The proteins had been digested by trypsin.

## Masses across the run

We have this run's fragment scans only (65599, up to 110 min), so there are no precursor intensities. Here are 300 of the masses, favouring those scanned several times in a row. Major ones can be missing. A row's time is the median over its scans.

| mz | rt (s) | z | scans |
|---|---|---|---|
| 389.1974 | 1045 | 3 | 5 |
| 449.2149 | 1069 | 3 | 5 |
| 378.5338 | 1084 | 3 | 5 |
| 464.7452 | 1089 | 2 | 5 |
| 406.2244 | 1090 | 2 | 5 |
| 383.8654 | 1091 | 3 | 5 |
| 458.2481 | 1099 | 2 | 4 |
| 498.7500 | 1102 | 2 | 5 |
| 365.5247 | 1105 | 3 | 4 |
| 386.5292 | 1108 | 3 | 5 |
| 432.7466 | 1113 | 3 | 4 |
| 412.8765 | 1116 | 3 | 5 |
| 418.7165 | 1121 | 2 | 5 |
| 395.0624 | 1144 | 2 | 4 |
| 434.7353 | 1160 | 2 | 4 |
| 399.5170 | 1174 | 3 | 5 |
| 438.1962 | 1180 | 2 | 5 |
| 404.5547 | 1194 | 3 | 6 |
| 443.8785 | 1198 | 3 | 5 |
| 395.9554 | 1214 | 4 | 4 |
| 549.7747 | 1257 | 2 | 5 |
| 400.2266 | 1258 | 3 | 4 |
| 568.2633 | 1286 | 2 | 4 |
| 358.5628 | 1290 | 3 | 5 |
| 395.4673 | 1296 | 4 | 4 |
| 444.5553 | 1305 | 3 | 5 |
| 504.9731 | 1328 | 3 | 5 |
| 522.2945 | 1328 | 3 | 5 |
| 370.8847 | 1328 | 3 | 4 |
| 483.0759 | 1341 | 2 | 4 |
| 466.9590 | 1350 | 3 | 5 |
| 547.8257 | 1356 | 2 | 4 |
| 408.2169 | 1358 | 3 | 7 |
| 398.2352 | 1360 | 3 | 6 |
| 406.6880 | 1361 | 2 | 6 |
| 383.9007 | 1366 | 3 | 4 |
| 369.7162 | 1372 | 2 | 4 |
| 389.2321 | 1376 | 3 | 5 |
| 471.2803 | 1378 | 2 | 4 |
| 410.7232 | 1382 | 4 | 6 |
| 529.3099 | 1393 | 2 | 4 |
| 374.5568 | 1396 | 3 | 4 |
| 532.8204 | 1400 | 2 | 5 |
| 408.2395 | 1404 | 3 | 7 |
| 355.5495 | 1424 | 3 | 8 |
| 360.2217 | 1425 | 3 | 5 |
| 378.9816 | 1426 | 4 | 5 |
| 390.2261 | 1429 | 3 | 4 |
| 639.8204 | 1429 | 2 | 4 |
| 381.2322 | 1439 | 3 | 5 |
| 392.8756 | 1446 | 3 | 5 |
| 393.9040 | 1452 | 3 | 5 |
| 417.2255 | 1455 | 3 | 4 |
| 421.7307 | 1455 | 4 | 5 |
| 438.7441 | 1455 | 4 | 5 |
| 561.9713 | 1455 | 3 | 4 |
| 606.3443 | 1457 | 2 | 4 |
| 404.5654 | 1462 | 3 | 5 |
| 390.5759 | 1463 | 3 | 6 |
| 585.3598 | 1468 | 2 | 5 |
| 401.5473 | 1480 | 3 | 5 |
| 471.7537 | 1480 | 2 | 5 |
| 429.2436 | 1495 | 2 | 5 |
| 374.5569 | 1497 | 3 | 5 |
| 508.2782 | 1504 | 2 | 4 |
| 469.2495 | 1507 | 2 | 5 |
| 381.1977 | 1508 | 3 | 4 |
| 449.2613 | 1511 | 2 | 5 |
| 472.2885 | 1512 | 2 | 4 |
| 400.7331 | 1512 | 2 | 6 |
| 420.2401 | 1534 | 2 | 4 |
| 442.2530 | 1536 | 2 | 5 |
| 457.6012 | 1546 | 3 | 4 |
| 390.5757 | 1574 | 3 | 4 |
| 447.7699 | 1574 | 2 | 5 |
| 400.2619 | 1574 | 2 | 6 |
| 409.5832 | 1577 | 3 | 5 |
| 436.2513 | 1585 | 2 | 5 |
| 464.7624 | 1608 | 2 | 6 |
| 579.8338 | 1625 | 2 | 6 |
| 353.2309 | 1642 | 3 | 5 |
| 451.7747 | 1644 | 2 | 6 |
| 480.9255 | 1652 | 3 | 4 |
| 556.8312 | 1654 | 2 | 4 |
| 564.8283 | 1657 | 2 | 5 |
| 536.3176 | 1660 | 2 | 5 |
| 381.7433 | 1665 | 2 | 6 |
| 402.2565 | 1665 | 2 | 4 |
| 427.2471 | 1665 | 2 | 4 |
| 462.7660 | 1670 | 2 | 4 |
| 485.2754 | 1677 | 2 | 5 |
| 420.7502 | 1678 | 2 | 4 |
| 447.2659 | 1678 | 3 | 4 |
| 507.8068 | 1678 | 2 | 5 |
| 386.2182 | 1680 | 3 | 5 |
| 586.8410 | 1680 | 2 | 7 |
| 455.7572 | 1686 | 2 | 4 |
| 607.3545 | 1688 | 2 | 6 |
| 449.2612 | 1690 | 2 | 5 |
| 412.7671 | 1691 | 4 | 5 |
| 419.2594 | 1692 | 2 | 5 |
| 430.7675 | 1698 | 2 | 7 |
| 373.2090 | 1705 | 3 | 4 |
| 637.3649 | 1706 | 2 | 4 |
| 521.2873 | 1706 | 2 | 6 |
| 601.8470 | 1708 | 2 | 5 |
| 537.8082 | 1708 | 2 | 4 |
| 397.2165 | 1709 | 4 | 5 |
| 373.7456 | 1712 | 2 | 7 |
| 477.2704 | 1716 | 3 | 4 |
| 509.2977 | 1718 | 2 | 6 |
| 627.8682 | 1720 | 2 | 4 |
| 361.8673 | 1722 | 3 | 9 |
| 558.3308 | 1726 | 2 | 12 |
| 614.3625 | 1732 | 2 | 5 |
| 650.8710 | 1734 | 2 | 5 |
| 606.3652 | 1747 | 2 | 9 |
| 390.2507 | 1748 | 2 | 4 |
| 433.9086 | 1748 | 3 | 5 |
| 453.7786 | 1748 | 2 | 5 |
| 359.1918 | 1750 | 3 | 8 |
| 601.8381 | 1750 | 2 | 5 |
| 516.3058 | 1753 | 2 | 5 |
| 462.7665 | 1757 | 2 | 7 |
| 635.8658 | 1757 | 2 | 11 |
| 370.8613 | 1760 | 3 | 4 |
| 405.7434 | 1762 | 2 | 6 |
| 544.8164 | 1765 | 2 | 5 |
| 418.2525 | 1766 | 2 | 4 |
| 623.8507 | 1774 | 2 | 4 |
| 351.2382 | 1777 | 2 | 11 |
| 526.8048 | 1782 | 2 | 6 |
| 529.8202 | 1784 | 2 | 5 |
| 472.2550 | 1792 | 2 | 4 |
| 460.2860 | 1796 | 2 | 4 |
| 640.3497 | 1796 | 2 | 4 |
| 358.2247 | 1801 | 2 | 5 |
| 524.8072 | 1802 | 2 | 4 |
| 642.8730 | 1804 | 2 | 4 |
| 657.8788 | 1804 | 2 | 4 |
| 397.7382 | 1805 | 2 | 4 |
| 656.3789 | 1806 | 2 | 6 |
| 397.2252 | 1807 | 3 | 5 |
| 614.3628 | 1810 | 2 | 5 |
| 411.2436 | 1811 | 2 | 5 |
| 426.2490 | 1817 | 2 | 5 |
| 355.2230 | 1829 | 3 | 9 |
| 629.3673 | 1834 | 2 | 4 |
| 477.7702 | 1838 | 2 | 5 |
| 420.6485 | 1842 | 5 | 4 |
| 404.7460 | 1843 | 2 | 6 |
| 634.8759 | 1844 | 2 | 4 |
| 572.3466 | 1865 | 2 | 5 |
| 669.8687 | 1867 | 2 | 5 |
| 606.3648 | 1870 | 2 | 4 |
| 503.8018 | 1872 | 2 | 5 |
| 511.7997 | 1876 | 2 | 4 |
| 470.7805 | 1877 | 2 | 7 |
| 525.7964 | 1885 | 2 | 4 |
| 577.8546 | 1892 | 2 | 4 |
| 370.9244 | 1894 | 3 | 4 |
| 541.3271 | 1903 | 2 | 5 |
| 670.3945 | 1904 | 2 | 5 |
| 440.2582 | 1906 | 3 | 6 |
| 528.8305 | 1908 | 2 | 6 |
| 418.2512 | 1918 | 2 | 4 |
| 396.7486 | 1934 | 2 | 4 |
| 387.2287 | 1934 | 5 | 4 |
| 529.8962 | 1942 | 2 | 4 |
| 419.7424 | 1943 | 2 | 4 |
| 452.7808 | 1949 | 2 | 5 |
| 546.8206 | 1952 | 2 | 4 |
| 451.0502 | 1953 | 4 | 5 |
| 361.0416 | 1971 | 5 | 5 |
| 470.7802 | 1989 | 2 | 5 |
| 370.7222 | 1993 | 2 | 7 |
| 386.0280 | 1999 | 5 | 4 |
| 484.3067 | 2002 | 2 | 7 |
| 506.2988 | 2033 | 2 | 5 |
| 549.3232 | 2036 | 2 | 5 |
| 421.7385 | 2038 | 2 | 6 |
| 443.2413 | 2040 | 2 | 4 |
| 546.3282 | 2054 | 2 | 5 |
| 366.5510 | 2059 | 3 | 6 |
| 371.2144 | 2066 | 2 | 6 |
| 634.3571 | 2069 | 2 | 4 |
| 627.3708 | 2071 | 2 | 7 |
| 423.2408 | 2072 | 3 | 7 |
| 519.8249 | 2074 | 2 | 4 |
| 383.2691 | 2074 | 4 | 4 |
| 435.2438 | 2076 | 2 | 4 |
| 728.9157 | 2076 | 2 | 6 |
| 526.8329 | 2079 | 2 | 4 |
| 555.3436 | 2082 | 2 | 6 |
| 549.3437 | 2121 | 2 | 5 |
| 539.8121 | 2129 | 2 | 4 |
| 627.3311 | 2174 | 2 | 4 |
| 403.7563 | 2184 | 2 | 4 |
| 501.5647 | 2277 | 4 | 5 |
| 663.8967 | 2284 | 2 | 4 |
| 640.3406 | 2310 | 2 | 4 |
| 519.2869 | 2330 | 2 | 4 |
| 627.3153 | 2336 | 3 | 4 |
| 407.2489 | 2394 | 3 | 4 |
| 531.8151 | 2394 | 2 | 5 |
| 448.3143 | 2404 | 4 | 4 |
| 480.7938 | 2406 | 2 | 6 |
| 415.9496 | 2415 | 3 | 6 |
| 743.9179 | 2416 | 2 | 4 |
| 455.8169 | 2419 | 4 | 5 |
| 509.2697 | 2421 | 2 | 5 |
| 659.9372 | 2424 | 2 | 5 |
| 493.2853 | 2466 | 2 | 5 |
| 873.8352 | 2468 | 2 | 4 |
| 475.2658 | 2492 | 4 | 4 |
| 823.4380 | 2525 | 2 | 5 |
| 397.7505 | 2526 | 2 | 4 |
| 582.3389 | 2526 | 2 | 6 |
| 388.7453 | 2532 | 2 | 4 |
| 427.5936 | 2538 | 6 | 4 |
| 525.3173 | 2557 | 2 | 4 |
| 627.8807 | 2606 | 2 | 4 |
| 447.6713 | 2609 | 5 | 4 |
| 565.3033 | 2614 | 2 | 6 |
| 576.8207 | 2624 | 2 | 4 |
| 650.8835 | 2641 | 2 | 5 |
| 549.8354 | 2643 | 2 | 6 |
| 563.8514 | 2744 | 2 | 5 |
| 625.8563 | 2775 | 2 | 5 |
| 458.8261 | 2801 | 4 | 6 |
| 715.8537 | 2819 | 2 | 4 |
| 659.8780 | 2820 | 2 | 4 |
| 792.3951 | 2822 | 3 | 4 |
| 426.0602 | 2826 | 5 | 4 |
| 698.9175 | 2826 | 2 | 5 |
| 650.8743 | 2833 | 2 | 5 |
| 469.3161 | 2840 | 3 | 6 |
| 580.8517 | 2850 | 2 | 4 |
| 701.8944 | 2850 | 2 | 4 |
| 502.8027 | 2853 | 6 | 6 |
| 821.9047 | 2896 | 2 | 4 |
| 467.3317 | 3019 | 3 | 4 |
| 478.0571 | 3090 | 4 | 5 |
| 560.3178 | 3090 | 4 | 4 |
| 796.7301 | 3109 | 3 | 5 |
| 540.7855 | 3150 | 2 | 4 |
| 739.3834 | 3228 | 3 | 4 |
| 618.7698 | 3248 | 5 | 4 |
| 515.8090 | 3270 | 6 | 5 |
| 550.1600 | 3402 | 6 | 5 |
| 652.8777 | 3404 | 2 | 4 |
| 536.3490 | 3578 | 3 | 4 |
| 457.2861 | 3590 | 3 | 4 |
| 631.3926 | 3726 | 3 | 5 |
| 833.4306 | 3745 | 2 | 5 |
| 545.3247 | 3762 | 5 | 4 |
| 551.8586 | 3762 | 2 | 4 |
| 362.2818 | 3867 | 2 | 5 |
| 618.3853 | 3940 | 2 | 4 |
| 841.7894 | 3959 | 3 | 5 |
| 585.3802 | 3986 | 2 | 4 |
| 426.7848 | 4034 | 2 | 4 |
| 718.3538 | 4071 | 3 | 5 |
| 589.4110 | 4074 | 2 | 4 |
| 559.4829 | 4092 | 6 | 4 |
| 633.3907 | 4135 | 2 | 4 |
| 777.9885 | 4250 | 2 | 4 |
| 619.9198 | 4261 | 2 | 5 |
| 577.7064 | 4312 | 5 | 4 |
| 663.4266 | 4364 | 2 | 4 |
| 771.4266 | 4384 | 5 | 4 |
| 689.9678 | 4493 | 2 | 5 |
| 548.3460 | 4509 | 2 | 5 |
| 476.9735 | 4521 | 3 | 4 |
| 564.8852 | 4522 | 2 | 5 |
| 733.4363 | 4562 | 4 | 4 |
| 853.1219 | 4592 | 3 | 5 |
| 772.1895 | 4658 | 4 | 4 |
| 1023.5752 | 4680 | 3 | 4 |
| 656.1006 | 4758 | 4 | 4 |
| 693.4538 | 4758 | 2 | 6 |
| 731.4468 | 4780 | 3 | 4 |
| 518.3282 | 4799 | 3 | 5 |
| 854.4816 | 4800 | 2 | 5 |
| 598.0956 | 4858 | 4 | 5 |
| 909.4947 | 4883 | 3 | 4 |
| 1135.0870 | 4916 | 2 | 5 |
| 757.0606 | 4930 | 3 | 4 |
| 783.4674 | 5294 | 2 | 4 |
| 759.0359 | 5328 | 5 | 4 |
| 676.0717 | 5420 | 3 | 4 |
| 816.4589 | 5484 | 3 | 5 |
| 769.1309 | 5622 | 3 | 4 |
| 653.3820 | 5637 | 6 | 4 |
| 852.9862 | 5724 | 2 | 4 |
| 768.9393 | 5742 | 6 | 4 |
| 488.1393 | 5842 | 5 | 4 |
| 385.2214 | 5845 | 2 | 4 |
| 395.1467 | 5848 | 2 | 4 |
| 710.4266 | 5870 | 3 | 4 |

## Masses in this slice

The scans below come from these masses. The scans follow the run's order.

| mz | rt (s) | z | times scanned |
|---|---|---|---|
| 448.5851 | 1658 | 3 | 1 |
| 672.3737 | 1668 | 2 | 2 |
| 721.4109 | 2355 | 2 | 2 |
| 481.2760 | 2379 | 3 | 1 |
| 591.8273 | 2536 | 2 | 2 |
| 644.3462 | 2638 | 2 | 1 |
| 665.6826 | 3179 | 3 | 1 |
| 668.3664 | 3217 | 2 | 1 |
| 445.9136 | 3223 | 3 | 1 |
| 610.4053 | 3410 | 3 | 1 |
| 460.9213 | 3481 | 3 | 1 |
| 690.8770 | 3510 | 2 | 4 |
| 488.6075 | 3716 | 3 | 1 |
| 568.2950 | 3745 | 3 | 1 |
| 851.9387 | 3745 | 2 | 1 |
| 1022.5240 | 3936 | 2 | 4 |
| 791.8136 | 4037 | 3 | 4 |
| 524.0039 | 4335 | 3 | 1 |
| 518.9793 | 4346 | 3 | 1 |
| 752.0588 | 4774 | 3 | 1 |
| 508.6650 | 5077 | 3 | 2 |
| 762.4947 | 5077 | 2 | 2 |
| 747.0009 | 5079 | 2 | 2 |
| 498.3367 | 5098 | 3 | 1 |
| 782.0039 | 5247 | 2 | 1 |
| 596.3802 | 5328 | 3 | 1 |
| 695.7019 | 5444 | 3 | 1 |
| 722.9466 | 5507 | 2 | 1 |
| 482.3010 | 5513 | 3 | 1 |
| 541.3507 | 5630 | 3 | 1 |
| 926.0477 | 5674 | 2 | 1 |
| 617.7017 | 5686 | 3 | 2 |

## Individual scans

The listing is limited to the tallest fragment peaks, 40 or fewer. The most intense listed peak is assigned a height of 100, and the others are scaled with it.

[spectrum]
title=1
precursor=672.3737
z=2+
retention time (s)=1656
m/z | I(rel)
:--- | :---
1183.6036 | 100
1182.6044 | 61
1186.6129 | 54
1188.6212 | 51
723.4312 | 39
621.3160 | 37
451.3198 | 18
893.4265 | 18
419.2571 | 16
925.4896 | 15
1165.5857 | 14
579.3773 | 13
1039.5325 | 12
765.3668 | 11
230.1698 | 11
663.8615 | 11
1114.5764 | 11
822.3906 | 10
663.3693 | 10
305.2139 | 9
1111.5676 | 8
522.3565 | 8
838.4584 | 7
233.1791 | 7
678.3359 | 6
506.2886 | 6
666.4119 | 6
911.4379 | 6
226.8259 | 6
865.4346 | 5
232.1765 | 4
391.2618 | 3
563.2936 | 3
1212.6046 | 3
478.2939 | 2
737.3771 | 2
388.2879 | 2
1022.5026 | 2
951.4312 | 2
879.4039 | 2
Peptide call: (tmtpro)-NSDGSGAK(tmtpro)
How sure: 99%
Matched peaks: 305.21 [cleaved tag]; 391.26 [a1]; 419.26 [b1]; 451.32 [y1]; 478.29 [a2]; 506.29 [b2]; 522.36 [y2]; 579.38 [y3]; 621.32 [b3]; 663.37 [precursor-H2O(2+)]; 663.86 [precursor-NH3(2+)]; 666.41 [y4]; 678.34 [b4]; 723.43 [y5]; 737.38 [a5]; 765.37 [b5]; 822.39 [b6]; 838.46 [y6]; 865.43 [a7]; 893.43 [b7]; 925.49 [y7]

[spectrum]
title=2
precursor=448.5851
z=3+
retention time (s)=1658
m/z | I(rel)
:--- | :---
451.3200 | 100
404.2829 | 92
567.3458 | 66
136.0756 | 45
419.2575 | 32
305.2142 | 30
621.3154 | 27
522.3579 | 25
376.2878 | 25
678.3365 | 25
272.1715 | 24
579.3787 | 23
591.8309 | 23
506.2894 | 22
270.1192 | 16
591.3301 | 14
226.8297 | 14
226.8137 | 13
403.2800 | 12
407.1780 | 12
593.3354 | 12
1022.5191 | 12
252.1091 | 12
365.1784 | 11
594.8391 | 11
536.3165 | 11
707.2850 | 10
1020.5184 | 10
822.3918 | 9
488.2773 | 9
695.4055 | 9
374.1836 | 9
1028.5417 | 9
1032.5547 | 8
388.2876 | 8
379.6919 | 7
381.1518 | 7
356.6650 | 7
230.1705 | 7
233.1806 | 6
The same neutral mass as scan 1, at another charge and at about the same time. Shared peaks include that scan's b1, b2, b3, b4, b6, y1, y2 and y3.
Peptide call: (tmtpro)-NSDGSGAK(tmtpro)
How sure: 99%
Matched peaks: 305.21 [cleaved tag]; 419.26 [b1]; 451.32 [y1]; 488.28 [b2-H2O]; 506.29 [b2]; 522.36 [y2]; 579.38 [y3]; 621.32 [b3]; 678.34 [b4]; 822.39 [b6]

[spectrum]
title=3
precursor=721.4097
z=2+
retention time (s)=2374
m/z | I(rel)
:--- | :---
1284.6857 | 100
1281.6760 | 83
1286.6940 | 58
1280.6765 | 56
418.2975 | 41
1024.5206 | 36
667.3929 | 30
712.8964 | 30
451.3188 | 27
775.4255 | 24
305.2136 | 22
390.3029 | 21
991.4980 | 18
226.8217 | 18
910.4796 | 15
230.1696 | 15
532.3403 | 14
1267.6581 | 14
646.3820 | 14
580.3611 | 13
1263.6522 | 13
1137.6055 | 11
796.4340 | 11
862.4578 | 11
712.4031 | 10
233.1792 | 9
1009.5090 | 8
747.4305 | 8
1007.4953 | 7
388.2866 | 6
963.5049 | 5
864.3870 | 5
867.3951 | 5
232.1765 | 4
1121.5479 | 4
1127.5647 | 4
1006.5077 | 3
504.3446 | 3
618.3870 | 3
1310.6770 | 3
Peptide call: (tmtpro)-INNESEK(tmtpro)
How sure: 99%
Matched peaks: 305.21 [cleaved tag]; 390.30 [a1]; 418.30 [b1]; 451.32 [y1]; 504.34 [a2]; 532.34 [b2]; 580.36 [y2]; 618.39 [a3]; 646.38 [b3]; 667.39 [y3]; 712.40 [precursor-H2O(2+)]; 712.90 [precursor-NH3(2+)]; 747.43 [a4]; 775.43 [b4]; 796.43 [y4]; 862.46 [b5]; 910.48 [y5]; 963.50 [a6]; 991.50 [b6]; 1006.51 [y6-H2O]; 1007.50 [y6-NH3]; 1024.52 [y6]

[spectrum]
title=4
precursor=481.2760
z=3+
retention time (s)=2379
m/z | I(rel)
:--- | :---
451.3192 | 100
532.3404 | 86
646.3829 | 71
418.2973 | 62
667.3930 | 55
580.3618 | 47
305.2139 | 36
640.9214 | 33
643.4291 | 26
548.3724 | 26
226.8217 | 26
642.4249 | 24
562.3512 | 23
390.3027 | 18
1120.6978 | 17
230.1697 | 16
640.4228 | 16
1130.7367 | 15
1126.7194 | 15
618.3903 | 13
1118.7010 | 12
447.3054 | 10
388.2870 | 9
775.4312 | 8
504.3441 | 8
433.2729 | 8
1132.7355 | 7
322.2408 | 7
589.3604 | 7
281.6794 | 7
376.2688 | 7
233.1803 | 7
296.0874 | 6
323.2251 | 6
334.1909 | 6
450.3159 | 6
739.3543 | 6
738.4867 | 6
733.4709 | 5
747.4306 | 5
The same neutral mass as scan 3, at another charge and at about the same time. Recurring here: scan 3's b1, b2, b3, b4, y1, y2 and y3.
Peptide call: (tmtpro)-INNESEK(tmtpro)
How sure: 98%
Matched peaks: 281.68 [y2-H2O(2+)]; 305.21 [cleaved tag]; 390.30 [a1]; 418.30 [b1]; 451.32 [y1]; 504.34 [a2]; 532.34 [b2]; 562.35 [y2-H2O]; 580.36 [y2]; 618.39 [a3]; 646.38 [b3]; 667.39 [y3]; 747.43 [a4]; 775.43 [b4]

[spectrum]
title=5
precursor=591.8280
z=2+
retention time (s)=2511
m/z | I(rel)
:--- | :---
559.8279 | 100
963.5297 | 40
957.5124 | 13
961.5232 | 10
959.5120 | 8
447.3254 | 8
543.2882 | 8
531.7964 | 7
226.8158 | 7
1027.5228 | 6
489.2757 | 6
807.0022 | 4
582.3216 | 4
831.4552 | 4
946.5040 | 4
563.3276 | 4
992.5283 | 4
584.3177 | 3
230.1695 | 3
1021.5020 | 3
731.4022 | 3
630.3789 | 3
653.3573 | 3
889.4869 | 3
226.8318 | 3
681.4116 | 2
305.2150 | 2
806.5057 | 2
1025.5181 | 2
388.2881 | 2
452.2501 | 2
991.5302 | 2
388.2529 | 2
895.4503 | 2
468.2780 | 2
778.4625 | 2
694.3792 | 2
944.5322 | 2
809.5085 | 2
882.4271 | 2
Peptide call: (tmtpro)-M(ox)IESNLR
How sure: 90%
Matched peaks: 305.22 [cleaved tag]; 452.25 [b1]; 489.28 [y4]; 559.83 [precursor-CH4SO(2+)]; 630.38 [b3-CH4SO]; 694.38 [b3]; 731.40 [y6]; 831.46 [b5-CH4SO]; 895.45 [b5]; 944.53 [b6-CH4SO]

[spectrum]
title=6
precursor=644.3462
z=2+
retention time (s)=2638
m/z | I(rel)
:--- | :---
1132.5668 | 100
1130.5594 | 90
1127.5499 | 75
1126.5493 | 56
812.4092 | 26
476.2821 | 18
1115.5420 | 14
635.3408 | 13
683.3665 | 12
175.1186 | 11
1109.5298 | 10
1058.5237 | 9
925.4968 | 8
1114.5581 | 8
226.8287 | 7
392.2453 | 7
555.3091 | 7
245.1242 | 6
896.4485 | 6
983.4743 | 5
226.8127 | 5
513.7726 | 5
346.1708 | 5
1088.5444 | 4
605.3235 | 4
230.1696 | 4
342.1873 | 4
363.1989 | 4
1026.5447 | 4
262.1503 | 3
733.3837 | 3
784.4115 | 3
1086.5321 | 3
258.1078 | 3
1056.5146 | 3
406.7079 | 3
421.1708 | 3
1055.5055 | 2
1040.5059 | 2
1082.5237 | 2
Peptide call: (tmtpro)-SYQELTSR
How sure: 99%
Matched peaks: 175.12 [y1]; 245.12 [y2-NH3]; 262.15 [y2]; 346.17 [y3-NH3]; 363.20 [y3]; 392.25 [b1]; 421.17 [int. YQE]; 476.28 [y4]; 555.31 [b2]; 605.32 [y5]; 635.34 [precursor-H2O(2+)]; 683.37 [b3]; 733.38 [y6]; 784.41 [a4]; 812.41 [b4]; 896.45 [y7]; 925.50 [b5]; 1026.54 [b6]

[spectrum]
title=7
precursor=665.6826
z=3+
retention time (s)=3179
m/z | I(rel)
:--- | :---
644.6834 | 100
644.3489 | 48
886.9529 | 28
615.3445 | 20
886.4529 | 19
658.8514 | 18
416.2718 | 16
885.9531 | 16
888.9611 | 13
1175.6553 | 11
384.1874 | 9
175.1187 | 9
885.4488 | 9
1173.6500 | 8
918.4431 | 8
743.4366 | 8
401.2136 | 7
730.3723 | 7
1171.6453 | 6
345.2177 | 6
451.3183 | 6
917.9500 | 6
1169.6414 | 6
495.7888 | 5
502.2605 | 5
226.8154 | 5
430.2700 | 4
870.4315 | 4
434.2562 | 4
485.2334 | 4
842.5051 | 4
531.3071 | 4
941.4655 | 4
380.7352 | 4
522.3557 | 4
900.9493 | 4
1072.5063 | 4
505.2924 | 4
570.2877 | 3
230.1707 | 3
Peptide call: (tmtpro)-RVEAVMAGM(ox)DITPER
How sure: 95%
Lower-ranked matches: (tmtpro)-RVEAVM(ox)AGMDITPER 5%
Matched peaks (top candidate): 175.12 [y1]; 345.22 [b3(2+)]; 380.74 [b4(2+)]; 384.19 [y3-NH3]; 401.21 [y3]; 430.27 [b5(2+)]; 485.23 [y4-NH3]; 495.79 [b6(2+)]; 502.26 [y4]; 531.31 [b7(2+)]; 615.34 [y5]; 644.35 [precursor-CH4SO(3+)]; 644.68 [precursor-CH4SO(3+) 13C]; 730.37 [y6]; 743.44 [b4-NH3]; 842.51 [b5-NH3]; 870.43 [y8-CH4SO]; 941.47 [y9-CH4SO]; 1072.51 [y10-CH4SO]

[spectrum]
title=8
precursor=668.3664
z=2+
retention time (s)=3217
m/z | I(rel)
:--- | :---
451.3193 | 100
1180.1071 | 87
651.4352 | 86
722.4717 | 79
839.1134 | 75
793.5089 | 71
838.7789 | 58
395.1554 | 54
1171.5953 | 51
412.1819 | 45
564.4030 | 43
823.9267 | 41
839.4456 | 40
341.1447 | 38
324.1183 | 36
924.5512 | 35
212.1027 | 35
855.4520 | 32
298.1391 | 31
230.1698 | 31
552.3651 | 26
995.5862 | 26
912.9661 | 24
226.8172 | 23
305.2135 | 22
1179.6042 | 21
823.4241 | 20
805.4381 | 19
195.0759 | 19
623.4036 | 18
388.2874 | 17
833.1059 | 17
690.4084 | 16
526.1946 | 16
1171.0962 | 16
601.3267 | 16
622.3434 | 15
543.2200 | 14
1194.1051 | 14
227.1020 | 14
Peptide call: NPEAMAASLK(tmtpro)
How sure: 99%
Matched peaks: 195.08 [b2-NH3]; 212.10 [b2]; 227.10 [int. PE]; 298.14 [int. PEA]; 305.21 [cleaved tag]; 324.12 [b3-NH3]; 341.14 [b3]; 395.16 [b4-NH3]; 412.18 [b4]; 451.32 [y1]; 526.19 [b5-NH3]; 543.22 [b5]; 564.40 [y2]; 651.44 [y3]; 722.47 [y4]; 793.51 [y5]; 924.55 [y6]; 995.59 [y7]

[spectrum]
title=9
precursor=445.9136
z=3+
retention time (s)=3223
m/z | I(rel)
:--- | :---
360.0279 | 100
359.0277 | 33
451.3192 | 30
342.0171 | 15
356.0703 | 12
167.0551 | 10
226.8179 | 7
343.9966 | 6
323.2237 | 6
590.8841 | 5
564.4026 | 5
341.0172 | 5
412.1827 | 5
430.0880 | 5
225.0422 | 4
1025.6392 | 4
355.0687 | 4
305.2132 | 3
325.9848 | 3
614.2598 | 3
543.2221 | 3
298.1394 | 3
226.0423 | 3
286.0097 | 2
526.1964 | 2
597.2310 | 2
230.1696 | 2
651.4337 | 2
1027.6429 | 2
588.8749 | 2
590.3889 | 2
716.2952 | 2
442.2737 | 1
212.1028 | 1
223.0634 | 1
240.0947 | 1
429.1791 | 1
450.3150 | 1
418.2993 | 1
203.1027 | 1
The same neutral mass as scan 8, in a different charge state and at about the same time. The peaks in common include scan 8's b2, b4, b5, y1, y2 and y3.
Peptide call: NPEAMAASLK(tmtpro)
How sure: 99%
Matched peaks: 212.10 [b2]; 305.21 [cleaved tag]; 412.18 [b4]; 451.32 [y1]; 526.20 [b5-NH3]; 543.22 [b5]; 564.40 [y2]; 597.23 [b6-NH3]; 614.26 [b6]; 651.43 [y3]

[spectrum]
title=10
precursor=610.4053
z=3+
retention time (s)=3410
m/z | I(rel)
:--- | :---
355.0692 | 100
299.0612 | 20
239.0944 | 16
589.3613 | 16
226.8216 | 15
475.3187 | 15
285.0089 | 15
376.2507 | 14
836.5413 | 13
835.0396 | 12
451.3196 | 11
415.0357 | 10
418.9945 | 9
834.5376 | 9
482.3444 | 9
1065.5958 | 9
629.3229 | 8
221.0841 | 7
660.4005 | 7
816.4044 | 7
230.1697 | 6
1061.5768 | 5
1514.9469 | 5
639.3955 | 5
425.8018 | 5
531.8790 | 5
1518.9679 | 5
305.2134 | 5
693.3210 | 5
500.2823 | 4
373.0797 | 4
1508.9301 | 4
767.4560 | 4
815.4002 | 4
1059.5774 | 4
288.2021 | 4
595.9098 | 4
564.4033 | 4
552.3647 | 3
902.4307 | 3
Peptide call: (tmtpro)-K(tmtpro)LLVQSTK(tmtpro)
How sure: 90%
Matched peaks: 305.21 [cleaved tag]; 425.80 [b2(2+)]; 451.32 [y1]; 482.34 [b3(2+)]; 531.88 [b4(2+)]; 552.36 [y2]; 595.91 [b5(2+)]; 639.40 [y3]; 767.46 [y4]

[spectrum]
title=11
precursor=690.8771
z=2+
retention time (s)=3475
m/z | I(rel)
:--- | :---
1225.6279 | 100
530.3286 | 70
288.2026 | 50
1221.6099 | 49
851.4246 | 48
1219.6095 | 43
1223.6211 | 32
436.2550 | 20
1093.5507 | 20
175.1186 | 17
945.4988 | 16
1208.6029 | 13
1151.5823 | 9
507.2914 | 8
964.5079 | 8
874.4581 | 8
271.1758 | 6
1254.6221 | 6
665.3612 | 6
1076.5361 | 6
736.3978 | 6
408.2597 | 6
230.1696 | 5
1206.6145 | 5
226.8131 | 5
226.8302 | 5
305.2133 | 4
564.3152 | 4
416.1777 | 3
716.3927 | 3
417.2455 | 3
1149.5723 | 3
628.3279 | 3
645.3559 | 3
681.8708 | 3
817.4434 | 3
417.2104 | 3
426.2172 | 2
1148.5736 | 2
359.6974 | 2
Peptide call: (tmtpro)-MAGTADIEIR
How sure: 99%
Matched peaks: 175.12 [y1]; 271.18 [y2-NH3]; 288.20 [y2]; 305.21 [cleaved tag]; 408.26 [a1]; 417.25 [y3]; 436.26 [b1]; 507.29 [b2]; 530.33 [y4]; 564.32 [b3]; 628.33 [y5-NH3]; 645.36 [y5]; 665.36 [b4]; 681.87 [precursor-H2O(2+)]; 716.39 [y6]; 736.40 [b5]; 817.44 [y7]; 851.42 [b6]; 874.46 [y8]; 945.50 [y9]; 964.51 [b7]; 1093.55 [b8]

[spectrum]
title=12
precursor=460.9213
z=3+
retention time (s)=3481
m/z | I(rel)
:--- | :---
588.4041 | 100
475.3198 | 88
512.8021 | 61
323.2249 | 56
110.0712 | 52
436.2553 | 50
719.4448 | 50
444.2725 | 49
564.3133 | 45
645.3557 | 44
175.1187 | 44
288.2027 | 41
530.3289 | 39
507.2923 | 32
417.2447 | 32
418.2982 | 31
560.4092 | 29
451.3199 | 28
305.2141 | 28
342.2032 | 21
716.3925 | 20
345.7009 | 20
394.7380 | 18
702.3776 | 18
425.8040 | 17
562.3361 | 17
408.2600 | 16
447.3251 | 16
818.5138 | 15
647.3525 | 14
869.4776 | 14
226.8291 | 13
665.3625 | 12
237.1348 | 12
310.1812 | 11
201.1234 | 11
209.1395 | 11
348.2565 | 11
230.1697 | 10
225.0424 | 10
The same neutral mass as scan 11, at another charge and at about the same time. Recurring here: scan 11's b3, b4, y1, y2, y3, y4, y5 and y6.
Peptide call: (tmtpro)-MAGTADIEIR
How sure: 99%
Matched peaks: 175.12 [y1]; 288.20 [y2]; 305.21 [cleaved tag]; 408.26 [a1]; 417.24 [y3]; 436.26 [b1]; 507.29 [b2]; 530.33 [y4]; 564.31 [b3]; 645.36 [y5]; 647.35 [b4-H2O]; 665.36 [b4]; 716.39 [y6]

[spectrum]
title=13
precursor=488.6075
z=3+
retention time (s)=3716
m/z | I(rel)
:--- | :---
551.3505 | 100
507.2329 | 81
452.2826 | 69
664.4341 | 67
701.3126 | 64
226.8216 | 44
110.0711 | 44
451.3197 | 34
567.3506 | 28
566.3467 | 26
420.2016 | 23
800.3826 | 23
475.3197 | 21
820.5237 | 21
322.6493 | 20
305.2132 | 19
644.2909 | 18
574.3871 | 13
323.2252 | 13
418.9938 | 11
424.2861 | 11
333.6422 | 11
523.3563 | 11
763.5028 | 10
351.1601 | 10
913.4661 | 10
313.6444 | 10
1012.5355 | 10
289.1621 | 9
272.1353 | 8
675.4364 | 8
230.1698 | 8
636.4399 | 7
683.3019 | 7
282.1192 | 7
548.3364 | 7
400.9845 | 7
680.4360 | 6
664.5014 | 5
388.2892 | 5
Peptide call: (tmtpro)-FVLVGHSMGGR
How sure: 99%
Matched peaks: 110.07 [imm(H)]; 272.14 [y3-NH3]; 282.12 [int. GHS]; 289.16 [y3]; 305.21 [cleaved tag]; 313.64 [y6-H2O(2+)]; 322.65 [y6(2+)]; 351.16 [y7(2+)]; 420.20 [y4]; 424.29 [a1]; 452.28 [b1]; 507.23 [y5]; 523.36 [a2]; 551.35 [b2]; 636.44 [a3]; 644.29 [y6]; 664.43 [b3]; 683.30 [y7-H2O]; 701.31 [y7]; 763.50 [b4]; 800.38 [y8]; 820.52 [b5]; 913.47 [y9]; 1012.54 [y10]

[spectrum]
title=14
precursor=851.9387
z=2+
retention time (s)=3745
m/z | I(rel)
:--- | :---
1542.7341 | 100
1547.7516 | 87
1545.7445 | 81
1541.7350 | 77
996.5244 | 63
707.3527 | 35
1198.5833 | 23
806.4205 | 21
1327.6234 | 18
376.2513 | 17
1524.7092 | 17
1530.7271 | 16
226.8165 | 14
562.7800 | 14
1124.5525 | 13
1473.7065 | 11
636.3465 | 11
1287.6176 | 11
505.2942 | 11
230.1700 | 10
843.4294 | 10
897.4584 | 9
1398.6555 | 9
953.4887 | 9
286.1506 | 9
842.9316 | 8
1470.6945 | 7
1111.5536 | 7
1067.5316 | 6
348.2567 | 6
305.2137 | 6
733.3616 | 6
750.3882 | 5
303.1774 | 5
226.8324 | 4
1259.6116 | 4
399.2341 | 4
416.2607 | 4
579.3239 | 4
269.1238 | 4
Peptide call: (tmtpro)-AESDVFNGYIQR
How sure: 99%
Matched peaks: 286.15 [y2-NH3]; 303.18 [y2]; 305.21 [cleaved tag]; 348.26 [a1]; 376.25 [b1]; 399.23 [y3-NH3]; 416.26 [y3]; 505.29 [b2]; 579.32 [y4]; 636.35 [y5]; 707.35 [b4]; 733.36 [y6-NH3]; 750.39 [y6]; 806.42 [b5]; 842.93 [precursor-H2O(2+)]; 843.43 [precursor-NH3(2+)]; 897.46 [y7]; 953.49 [b6]; 996.52 [y8]; 1067.53 [b7]; 1111.55 [y9]; 1124.55 [b8]; 1198.58 [y10]; 1287.62 [b9]; 1327.62 [y11]

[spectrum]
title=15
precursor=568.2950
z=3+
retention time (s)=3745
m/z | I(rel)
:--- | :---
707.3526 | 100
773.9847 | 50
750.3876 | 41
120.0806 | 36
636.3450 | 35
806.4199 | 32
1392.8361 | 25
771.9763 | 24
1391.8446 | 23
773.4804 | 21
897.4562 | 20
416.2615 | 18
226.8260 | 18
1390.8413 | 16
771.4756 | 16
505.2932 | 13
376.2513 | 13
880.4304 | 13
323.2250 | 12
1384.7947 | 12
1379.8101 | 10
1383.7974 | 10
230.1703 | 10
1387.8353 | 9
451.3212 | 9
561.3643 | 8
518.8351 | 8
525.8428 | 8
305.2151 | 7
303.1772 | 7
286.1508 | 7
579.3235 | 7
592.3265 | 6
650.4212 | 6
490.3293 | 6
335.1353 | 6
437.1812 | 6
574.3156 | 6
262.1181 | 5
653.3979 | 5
The same neutral mass as scan 14, at another charge and at about the same time. The peaks in common include that scan's b4, b5, y2, y3, y4, y5, y6 and y7.
Peptide call: (tmtpro)-AESDVFNGYIQR
How sure: 99%
Matched peaks: 120.08 [imm(F)]; 262.12 [int. FN]; 286.15 [y2-NH3]; 303.18 [y2]; 305.22 [cleaved tag]; 335.14 [int. NGY]; 376.25 [b1]; 416.26 [y3]; 505.29 [b2]; 574.32 [b3-H2O]; 579.32 [y4]; 592.33 [b3]; 636.35 [y5]; 707.35 [b4]; 750.39 [y6]; 806.42 [b5]; 880.43 [y7-NH3]; 897.46 [y7]

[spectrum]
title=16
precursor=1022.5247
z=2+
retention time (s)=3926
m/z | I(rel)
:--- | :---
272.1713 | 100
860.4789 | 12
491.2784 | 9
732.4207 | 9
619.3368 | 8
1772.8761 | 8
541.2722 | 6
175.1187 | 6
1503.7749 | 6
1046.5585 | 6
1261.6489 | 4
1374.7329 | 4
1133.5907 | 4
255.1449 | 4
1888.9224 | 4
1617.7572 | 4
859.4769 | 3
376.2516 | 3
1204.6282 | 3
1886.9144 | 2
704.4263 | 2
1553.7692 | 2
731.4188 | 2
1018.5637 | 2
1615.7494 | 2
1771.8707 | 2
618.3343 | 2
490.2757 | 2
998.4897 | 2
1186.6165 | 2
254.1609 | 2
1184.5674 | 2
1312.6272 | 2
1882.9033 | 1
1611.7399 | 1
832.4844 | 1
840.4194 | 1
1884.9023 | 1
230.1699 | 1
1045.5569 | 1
Peptide call: (tmtpro)-ADQIQWSAGIEPGDPR
How sure: 95%
Matched peaks: 175.12 [y1]; 254.16 [y2-H2O]; 255.14 [y2-NH3]; 272.17 [y2]; 376.25 [b1]; 491.28 [b2]; 541.27 [y5]; 619.34 [b3]; 704.43 [a4]; 732.42 [b4]; 832.48 [a5]; 840.42 [y8]; 860.48 [b5]; 998.49 [y10]; 1018.56 [a6]; 1046.56 [b6]; 1133.59 [b7]; 1184.57 [y11]; 1186.62 [b8-H2O]; 1204.63 [b8]; 1261.65 [b9]; 1312.63 [y12]; 1374.73 [b10]; 1503.77 [b11]; 1553.77 [y14]; 1772.88 [b14]

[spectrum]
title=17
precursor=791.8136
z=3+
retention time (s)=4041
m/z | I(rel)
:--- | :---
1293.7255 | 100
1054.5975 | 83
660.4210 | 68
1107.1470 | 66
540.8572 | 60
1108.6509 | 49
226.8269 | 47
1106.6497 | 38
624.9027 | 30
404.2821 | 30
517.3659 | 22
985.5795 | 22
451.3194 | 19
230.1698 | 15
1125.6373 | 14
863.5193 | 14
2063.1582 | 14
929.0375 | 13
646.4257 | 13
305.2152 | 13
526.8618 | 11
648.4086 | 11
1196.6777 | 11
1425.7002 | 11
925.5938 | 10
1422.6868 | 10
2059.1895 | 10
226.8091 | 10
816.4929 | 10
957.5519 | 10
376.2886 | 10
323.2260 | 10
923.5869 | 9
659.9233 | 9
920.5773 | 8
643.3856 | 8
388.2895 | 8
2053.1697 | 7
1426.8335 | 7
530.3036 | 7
Peptide call: (tmtpro)-VIMK(tmtpro)PAAPGTGVIAGGAVR
How sure: 99%
Matched peaks: 305.22 [cleaved tag]; 376.29 [a1]; 404.28 [b1]; 517.37 [b2]; 530.30 [y6]; 540.86 [b4(2+)]; 624.90 [b6(2+)]; 643.39 [y7]; 648.41 [b3]; 660.42 [b7(2+)]; 816.49 [b11(2+)]; 863.52 [y16(2+)]; 929.04 [y17(2+)]; 957.55 [y11]; 985.58 [y18(2+)]; 1054.60 [y12]; 1125.64 [y13]; 1196.68 [y14]; 1293.73 [y15]

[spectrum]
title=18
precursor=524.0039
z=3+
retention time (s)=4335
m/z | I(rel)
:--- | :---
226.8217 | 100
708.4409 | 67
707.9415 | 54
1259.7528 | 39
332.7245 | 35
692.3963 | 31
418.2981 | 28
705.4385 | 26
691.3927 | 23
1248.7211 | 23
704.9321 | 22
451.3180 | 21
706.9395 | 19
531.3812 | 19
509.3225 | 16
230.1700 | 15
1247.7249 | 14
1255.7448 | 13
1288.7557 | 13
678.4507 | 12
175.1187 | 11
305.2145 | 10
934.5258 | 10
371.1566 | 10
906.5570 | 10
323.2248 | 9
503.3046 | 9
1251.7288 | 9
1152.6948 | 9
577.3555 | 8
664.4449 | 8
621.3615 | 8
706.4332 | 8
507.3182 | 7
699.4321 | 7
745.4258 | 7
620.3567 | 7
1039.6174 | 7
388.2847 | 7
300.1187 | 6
Peptide call: (tmtpro)-LIFIDK(tmtpro)GR
How sure: 95%
Matched peaks: 175.12 [y1]; 305.21 [cleaved tag]; 332.72 [y3(2+)]; 418.30 [b1]; 531.38 [b2]; 664.44 [y3]; 678.45 [b3]; 906.56 [b5]; 1039.62 [y6]; 1152.69 [y7]

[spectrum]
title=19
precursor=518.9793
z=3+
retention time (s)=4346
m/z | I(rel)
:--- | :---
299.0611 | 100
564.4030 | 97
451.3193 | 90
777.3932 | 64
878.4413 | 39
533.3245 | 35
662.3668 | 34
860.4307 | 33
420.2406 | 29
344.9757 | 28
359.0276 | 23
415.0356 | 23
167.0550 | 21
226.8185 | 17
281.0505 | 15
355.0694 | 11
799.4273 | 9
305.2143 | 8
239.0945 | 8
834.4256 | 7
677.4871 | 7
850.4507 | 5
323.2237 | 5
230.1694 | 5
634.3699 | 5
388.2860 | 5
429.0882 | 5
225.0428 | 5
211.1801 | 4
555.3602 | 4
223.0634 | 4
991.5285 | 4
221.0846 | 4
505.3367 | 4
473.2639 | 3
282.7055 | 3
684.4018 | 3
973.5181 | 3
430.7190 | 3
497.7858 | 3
Peptide call: (tmtpro)-DLEDTILK(tmtpro)
How sure: 95%
Matched peaks: 282.71 [y2(2+)]; 305.21 [cleaved tag]; 420.24 [b1]; 451.32 [y1]; 533.32 [b2]; 564.40 [y2]; 634.37 [a3]; 662.37 [b3]; 677.49 [y3]; 777.39 [b4]; 850.45 [a5]; 860.43 [b5-H2O]; 878.44 [b5]; 973.52 [b6-H2O]; 991.53 [b6]

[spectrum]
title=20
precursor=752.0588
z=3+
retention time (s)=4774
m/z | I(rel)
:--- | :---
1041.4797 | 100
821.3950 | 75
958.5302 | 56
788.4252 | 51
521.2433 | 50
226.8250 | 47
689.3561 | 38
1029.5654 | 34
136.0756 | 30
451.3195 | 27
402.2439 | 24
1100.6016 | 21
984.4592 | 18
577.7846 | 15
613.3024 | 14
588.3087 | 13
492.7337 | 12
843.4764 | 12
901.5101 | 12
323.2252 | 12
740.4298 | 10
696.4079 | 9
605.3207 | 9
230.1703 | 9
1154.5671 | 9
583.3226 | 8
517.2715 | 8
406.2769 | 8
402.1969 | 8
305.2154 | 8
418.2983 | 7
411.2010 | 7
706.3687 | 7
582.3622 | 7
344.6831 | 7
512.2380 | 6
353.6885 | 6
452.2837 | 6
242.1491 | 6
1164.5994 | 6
Peptide call: (tmtpro)-ANDTDYGLAAGIVTADLNR
How sure: 99%
Matched peaks: 136.08 [imm(Y)]; 242.15 [int. GLA]; 305.22 [cleaved tag]; 402.24 [y3]; 517.27 [y4]; 588.31 [y5]; 605.32 [b3]; 689.36 [y6]; 706.37 [b4]; 788.43 [y7]; 821.40 [b5]; 901.51 [y8]; 958.53 [y9]; 984.46 [b6]; 1029.57 [y10]; 1041.48 [b7]; 1100.60 [y11]; 1154.57 [b8]

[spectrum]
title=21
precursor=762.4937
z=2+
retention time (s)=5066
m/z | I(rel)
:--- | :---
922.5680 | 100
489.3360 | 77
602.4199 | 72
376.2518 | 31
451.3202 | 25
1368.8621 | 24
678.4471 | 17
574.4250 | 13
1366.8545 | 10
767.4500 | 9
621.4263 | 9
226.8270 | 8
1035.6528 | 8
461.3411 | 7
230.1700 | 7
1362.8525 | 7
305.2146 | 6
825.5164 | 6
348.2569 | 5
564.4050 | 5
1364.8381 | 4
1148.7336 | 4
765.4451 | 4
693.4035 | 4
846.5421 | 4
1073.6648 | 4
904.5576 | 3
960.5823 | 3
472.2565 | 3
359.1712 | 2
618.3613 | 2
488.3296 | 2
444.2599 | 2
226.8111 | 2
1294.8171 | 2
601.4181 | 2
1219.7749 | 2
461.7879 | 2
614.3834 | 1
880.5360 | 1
Peptide call: (tmtpro)-ALIPFGGIK(tmtpro)
How sure: 50%
Lower-ranked matches: (tmtpro)-AIIPFGGIK(tmtpro) 50%
Matched peaks (top candidate): 305.21 [cleaved tag]; 348.26 [a1]; 359.17 [int. PFGG]; 376.25 [b1]; 451.32 [y1]; 461.34 [a2]; 461.79 [y6(2+)]; 472.26 [int. PFGGI]; 489.34 [b2]; 564.41 [y2]; 574.43 [a3]; 602.42 [b3]; 621.43 [y3]; 678.45 [y4]; 825.52 [y5]; 846.54 [b5]; 922.57 [y6]; 960.58 [b7]; 1035.65 [y7]; 1073.66 [b8]; 1148.73 [y8]

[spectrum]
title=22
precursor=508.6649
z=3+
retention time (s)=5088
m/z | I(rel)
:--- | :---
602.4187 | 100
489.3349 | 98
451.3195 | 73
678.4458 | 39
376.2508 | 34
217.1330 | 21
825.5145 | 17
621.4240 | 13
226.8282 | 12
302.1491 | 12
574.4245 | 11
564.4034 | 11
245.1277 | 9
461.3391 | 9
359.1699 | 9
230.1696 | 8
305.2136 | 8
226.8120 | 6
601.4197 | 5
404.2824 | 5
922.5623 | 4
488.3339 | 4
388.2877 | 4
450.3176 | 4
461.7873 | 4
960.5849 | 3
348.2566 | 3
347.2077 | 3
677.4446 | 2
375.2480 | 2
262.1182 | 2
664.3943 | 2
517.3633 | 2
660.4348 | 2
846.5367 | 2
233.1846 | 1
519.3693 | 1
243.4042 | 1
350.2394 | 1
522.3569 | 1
Peptide call: (tmtpro)-ALIPFGGIK(tmtpro)
How sure: 50%
Lower-ranked matches: (tmtpro)-AIIPFGGIK(tmtpro) 50%
Matched peaks (top candidate): 217.13 [int. PF-CO]; 245.13 [int. PF]; 262.12 [int. FGG]; 302.15 [int. PFG]; 305.21 [cleaved tag]; 348.26 [a1]; 359.17 [int. PFGG]; 376.25 [b1]; 451.32 [y1]; 461.34 [a2]; 461.79 [y6(2+)]; 489.33 [b2]; 564.40 [y2]; 574.42 [a3]; 602.42 [b3]; 621.42 [y3]; 660.43 [y4-H2O]; 678.45 [y4]; 825.51 [y5]; 846.54 [b5]; 922.56 [y6]; 960.58 [b7]

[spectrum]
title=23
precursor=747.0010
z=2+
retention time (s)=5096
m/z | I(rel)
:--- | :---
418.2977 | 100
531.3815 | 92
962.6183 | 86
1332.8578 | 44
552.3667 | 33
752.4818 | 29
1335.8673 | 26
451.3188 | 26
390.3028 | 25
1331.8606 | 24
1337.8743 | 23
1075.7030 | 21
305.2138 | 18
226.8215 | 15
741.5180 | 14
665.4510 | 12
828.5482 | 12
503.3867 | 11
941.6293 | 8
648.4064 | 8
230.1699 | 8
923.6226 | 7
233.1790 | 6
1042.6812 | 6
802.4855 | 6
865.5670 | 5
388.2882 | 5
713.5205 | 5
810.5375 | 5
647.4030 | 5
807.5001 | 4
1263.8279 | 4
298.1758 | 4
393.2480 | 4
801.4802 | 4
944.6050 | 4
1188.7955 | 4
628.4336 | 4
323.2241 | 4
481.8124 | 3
Peptide call: (tmtpro)-LLPLSITK(tmtpro)
How sure: 99%
Matched peaks: 298.18 [int. PLS]; 305.21 [cleaved tag]; 390.30 [a1]; 418.30 [b1]; 451.32 [y1]; 481.81 [y6(2+)]; 503.39 [a2]; 531.38 [b2]; 552.37 [y2]; 628.43 [b3]; 665.45 [y3]; 713.52 [a4]; 741.52 [b4]; 752.48 [y4]; 810.54 [b5-H2O]; 828.55 [b5]; 865.57 [y5]; 923.62 [b6-H2O]; 941.63 [b6]; 944.61 [y6-H2O]; 962.62 [y6]; 1042.68 [b7]; 1075.70 [y7]

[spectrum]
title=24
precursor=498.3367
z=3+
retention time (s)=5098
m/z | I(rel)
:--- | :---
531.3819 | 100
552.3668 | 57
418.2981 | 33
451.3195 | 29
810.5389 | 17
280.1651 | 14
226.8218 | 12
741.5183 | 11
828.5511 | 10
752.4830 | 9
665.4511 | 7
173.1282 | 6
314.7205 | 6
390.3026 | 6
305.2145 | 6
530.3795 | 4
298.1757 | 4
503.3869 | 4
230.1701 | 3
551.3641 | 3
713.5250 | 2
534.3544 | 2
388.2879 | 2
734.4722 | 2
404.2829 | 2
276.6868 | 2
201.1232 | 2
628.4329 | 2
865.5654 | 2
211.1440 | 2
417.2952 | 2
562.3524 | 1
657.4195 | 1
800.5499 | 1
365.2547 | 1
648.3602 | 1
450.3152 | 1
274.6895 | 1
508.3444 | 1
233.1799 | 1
Same neutral mass as scan 23, at another charge and at about the same time. Shared peaks include scan 23's b3, b4, b5, y1, y2, y3, y4 and y5.
Peptide call: (tmtpro)-LLPLSITK(tmtpro)
How sure: 99%
Matched peaks: 173.13 [int. LS-CO]; 201.12 [int. LS]; 211.14 [int. LP]; 276.69 [y2(2+)]; 280.17 [int. PLS-H2O]; 298.18 [int. PLS]; 305.21 [cleaved tag]; 390.30 [a1]; 418.30 [b1]; 451.32 [y1]; 503.39 [a2]; 531.38 [b2]; 534.35 [y2-H2O]; 552.37 [y2]; 628.43 [b3]; 665.45 [y3]; 713.53 [a4]; 734.47 [y4-H2O]; 741.52 [b4]; 752.48 [y4]; 800.55 [a5]; 810.54 [b5-H2O]; 828.55 [b5]; 865.57 [y5]

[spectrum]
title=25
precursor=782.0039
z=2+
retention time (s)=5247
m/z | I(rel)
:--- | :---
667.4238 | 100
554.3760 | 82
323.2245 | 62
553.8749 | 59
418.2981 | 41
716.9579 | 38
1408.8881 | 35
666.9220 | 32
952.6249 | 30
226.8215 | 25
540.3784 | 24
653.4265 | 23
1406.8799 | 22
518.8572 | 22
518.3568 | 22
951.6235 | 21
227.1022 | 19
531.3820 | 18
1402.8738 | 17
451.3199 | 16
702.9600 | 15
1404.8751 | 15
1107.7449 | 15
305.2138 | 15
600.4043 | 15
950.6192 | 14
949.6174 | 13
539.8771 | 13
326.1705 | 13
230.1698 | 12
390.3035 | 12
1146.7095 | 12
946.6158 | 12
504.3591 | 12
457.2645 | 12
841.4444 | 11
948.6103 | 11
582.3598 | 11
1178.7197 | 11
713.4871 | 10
Peptide call: unassigned

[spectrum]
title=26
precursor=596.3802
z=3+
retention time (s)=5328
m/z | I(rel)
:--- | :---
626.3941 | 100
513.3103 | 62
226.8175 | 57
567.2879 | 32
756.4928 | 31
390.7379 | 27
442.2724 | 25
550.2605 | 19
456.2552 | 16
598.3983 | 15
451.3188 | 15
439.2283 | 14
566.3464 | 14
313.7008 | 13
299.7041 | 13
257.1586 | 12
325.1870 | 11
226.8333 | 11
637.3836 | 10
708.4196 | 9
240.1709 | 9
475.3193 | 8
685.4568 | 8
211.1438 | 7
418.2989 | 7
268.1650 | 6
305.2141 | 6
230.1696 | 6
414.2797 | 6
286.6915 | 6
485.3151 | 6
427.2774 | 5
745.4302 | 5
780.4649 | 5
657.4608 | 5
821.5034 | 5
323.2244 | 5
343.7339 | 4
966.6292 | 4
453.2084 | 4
Peptide call: (tmtpro)-LGPLAPLLAADK(tmtpro)
How sure: 99%
Matched peaks: 305.21 [cleaved tag]; 418.30 [b1]; 451.32 [y1]; 475.32 [b2]; 566.35 [y2]; 637.38 [y3]; 657.46 [a4]; 685.46 [b4]; 708.42 [y4]; 756.49 [b5]; 821.50 [y5]; 966.63 [b7]

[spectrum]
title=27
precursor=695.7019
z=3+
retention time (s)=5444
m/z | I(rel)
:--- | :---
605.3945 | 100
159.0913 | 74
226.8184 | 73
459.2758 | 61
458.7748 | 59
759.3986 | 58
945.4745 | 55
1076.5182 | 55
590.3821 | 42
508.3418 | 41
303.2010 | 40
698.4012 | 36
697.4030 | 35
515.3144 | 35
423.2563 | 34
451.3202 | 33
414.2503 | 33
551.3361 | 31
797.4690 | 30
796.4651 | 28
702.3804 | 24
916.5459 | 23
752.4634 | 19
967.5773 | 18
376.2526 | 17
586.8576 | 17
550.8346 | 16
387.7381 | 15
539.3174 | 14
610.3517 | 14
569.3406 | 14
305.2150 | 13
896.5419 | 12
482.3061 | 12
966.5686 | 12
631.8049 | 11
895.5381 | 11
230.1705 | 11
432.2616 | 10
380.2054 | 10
Peptide call: (tmtpro)-AYYGWMWAFPGK(tmtpro)
How sure: 99%
Matched peaks: 159.09 [imm(W)]; 303.20 [y3(2+)]; 305.22 [cleaved tag]; 376.25 [b1]; 451.32 [y1]; 508.34 [y2]; 539.32 [b2]; 605.39 [y3]; 702.38 [b3]; 752.46 [y4]; 759.40 [b4]; 945.47 [b5]; 1076.52 [b6]

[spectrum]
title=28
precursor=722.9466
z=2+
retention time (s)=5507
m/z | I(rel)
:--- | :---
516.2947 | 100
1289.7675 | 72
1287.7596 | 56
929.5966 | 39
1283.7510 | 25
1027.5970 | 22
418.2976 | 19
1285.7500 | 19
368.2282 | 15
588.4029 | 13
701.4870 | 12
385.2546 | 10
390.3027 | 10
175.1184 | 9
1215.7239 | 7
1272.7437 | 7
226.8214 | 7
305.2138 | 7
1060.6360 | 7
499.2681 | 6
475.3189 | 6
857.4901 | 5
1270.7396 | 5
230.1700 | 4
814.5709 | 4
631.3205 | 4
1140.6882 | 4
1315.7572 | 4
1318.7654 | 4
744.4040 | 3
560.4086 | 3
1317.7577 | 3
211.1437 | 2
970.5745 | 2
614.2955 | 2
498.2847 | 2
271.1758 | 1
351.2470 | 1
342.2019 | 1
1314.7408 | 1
Peptide call: (tmtpro)-IGLLLDMPLR
How sure: 99%
Matched peaks: 175.12 [y1]; 211.14 [int. PL]; 271.18 [y2-NH3]; 305.21 [cleaved tag]; 342.20 [int. LLD]; 368.23 [y3-NH3]; 385.25 [y3]; 390.30 [a1]; 418.30 [b1]; 475.32 [b2]; 498.28 [y4-H2O]; 499.27 [y4-NH3]; 516.29 [y4]; 560.41 [a3]; 588.40 [b3]; 614.30 [y5-NH3]; 631.32 [y5]; 701.49 [b4]; 744.40 [y6]; 814.57 [b5]; 857.49 [y7]; 929.60 [b6]; 970.57 [y8]; 1027.60 [y9]; 1060.64 [b7]

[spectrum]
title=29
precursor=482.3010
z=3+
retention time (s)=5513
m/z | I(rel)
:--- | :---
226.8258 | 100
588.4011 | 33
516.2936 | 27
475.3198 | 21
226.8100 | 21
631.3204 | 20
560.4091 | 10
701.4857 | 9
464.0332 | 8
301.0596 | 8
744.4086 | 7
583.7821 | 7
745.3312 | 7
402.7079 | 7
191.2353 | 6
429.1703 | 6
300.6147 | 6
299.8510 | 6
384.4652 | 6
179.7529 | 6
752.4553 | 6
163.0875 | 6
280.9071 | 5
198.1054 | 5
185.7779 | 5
Same neutral mass as scan 28, in a different charge state and at about the same time. The peaks in common include scan 28's b2, b3, b4, y4, y5 and y6.
Peptide call: (tmtpro)-IGLLLDMPLR
How sure: 99%
Matched peaks: 475.32 [b2]; 516.29 [y4]; 560.41 [a3]; 588.40 [b3]; 631.32 [y5]; 701.49 [b4]; 744.41 [y6]

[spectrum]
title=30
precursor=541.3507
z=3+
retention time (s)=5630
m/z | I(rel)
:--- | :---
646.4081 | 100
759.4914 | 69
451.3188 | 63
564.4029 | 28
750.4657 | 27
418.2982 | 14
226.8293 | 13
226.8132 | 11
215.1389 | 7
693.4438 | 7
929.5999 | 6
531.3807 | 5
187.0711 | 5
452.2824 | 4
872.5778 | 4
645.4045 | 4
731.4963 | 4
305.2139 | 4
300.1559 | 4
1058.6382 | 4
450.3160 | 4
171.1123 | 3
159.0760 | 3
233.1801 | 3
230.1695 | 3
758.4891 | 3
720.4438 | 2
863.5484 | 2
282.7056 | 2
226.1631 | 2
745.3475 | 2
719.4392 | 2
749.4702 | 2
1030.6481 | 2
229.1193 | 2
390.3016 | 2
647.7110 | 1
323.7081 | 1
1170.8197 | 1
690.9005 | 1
Peptide call: (tmtpro)-LLDIIGELK(tmtpro)
How sure: 99%
Matched peaks: 159.08 [int. GE-CO]; 171.11 [int. IG]; 187.07 [int. GE]; 226.16 [y1(2+)]; 229.12 [int. LD]; 282.71 [y2(2+)]; 300.16 [int. IGE]; 305.21 [cleaved tag]; 390.30 [a1]; 418.30 [b1]; 451.32 [y1]; 531.38 [b2]; 564.40 [y2]; 646.41 [b3]; 693.44 [y3]; 731.50 [a4]; 750.47 [y4]; 759.49 [b4]; 863.55 [y5]; 872.58 [b5]; 929.60 [b6]; 1030.65 [a7]; 1058.64 [b7]

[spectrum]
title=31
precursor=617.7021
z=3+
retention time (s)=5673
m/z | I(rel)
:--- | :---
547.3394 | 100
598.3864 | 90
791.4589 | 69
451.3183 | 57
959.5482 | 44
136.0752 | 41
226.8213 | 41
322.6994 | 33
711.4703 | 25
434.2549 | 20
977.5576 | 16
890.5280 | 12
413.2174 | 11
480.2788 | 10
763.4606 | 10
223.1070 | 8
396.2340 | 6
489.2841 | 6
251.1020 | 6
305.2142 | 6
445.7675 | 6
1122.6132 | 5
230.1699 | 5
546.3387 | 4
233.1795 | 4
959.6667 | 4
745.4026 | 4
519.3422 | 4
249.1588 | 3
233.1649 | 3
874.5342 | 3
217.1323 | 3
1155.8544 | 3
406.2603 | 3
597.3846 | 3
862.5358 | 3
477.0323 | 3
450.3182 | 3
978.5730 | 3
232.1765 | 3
Peptide call: (tmtpro)-ELPFVSYLFK(tmtpro)
How sure: 99%
Matched peaks: 136.08 [imm(Y)]; 223.11 [int. SY-CO]; 251.10 [int. SY]; 305.21 [cleaved tag]; 406.26 [a1]; 434.25 [b1]; 451.32 [y1]; 519.34 [a2]; 547.34 [b2]; 598.39 [y2]; 711.47 [y3]; 763.46 [a4]; 791.46 [b4]; 862.54 [a5]; 874.53 [y4]; 890.53 [b5]; 959.55 [b6-H2O]; 977.56 [b6]; 1122.61 [b7-H2O]

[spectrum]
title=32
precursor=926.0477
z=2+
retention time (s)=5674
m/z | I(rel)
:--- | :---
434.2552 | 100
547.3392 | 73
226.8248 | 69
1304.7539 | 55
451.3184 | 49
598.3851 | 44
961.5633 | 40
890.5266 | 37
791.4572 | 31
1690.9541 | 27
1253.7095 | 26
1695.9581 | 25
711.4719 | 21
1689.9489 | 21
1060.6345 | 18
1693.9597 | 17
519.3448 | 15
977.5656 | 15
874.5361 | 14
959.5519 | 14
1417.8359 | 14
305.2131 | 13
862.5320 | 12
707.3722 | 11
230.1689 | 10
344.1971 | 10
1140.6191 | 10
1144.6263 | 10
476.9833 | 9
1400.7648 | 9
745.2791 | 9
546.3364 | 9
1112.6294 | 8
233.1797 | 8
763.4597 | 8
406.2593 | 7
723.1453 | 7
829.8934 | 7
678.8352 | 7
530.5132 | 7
Same neutral mass as scan 31, at another charge and at about the same time. Recurring here: that scan's b2, b4, b5, b6, y1, y2, y3 and y4.
Peptide call: (tmtpro)-ELPFVSYLFK(tmtpro)
How sure: 99%
Matched peaks: 305.21 [cleaved tag]; 344.20 [int. PFV]; 406.26 [a1]; 434.26 [b1]; 451.32 [y1]; 519.34 [a2]; 547.34 [b2]; 598.39 [y2]; 707.37 [int. PFVSYL]; 711.47 [y3]; 763.46 [a4]; 791.46 [b4]; 862.53 [a5]; 874.54 [y4]; 890.53 [b5]; 959.55 [b6-H2O]; 961.56 [y5]; 977.57 [b6]; 1060.63 [y6]; 1112.63 [a7]; 1140.62 [b7]; 1253.71 [b8]; 1304.75 [y8]; 1400.76 [b9]; 1417.84 [y9]

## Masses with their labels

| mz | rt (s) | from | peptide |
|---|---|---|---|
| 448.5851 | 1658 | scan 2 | (tmtpro)-NSDGSGAK(tmtpro) |
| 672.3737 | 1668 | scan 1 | (tmtpro)-NSDGSGAK(tmtpro) |
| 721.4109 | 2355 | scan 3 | (tmtpro)-INNESEK(tmtpro) |
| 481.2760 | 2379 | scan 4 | (tmtpro)-INNESEK(tmtpro) |
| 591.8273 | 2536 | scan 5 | (tmtpro)-M(ox)IESNLR |
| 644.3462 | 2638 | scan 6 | (tmtpro)-SYQELTSR |
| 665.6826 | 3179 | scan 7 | (tmtpro)-RVEAVMAGM(ox)DITPER (site uncertain) |
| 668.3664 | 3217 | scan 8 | NPEAMAASLK(tmtpro) |
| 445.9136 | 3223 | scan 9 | NPEAMAASLK(tmtpro) |
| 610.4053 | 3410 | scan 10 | (tmtpro)-K(tmtpro)LLVQSTK(tmtpro) |
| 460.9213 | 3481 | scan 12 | (tmtpro)-MAGTADIEIR |
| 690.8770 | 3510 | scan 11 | (tmtpro)-MAGTADIEIR |
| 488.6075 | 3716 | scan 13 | (tmtpro)-FVLVGHSMGGR |
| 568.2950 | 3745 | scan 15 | (tmtpro)-AESDVFNGYIQR |
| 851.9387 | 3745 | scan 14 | (tmtpro)-AESDVFNGYIQR |
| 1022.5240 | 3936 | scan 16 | (tmtpro)-ADQIQWSAGIEPGDPR |
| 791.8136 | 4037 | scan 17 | (tmtpro)-VIMK(tmtpro)PAAPGTGVIAGGAVR |
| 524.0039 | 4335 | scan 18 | (tmtpro)-LIFIDK(tmtpro)GR |
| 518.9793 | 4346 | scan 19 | (tmtpro)-DLEDTILK(tmtpro) |
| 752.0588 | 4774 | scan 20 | (tmtpro)-ANDTDYGLAAGIVTADLNR |
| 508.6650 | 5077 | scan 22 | (tmtpro)-ALIPFGGIK(tmtpro) (I or L uncertain) |
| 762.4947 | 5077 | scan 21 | (tmtpro)-ALIPFGGIK(tmtpro) (I or L uncertain) |
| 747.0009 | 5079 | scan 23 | (tmtpro)-LLPLSITK(tmtpro) |
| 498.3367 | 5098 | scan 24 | (tmtpro)-LLPLSITK(tmtpro) |
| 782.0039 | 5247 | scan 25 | not assigned |
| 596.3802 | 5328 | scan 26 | (tmtpro)-LGPLAPLLAADK(tmtpro) |
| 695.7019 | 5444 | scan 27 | (tmtpro)-AYYGWMWAFPGK(tmtpro) |
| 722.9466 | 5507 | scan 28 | (tmtpro)-IGLLLDMPLR |
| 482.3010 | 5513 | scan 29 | (tmtpro)-IGLLLDMPLR |
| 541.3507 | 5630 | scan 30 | (tmtpro)-LLDIIGELK(tmtpro) |
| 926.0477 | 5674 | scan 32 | (tmtpro)-ELPFVSYLFK(tmtpro) |
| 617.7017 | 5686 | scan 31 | (tmtpro)-ELPFVSYLFK(tmtpro) |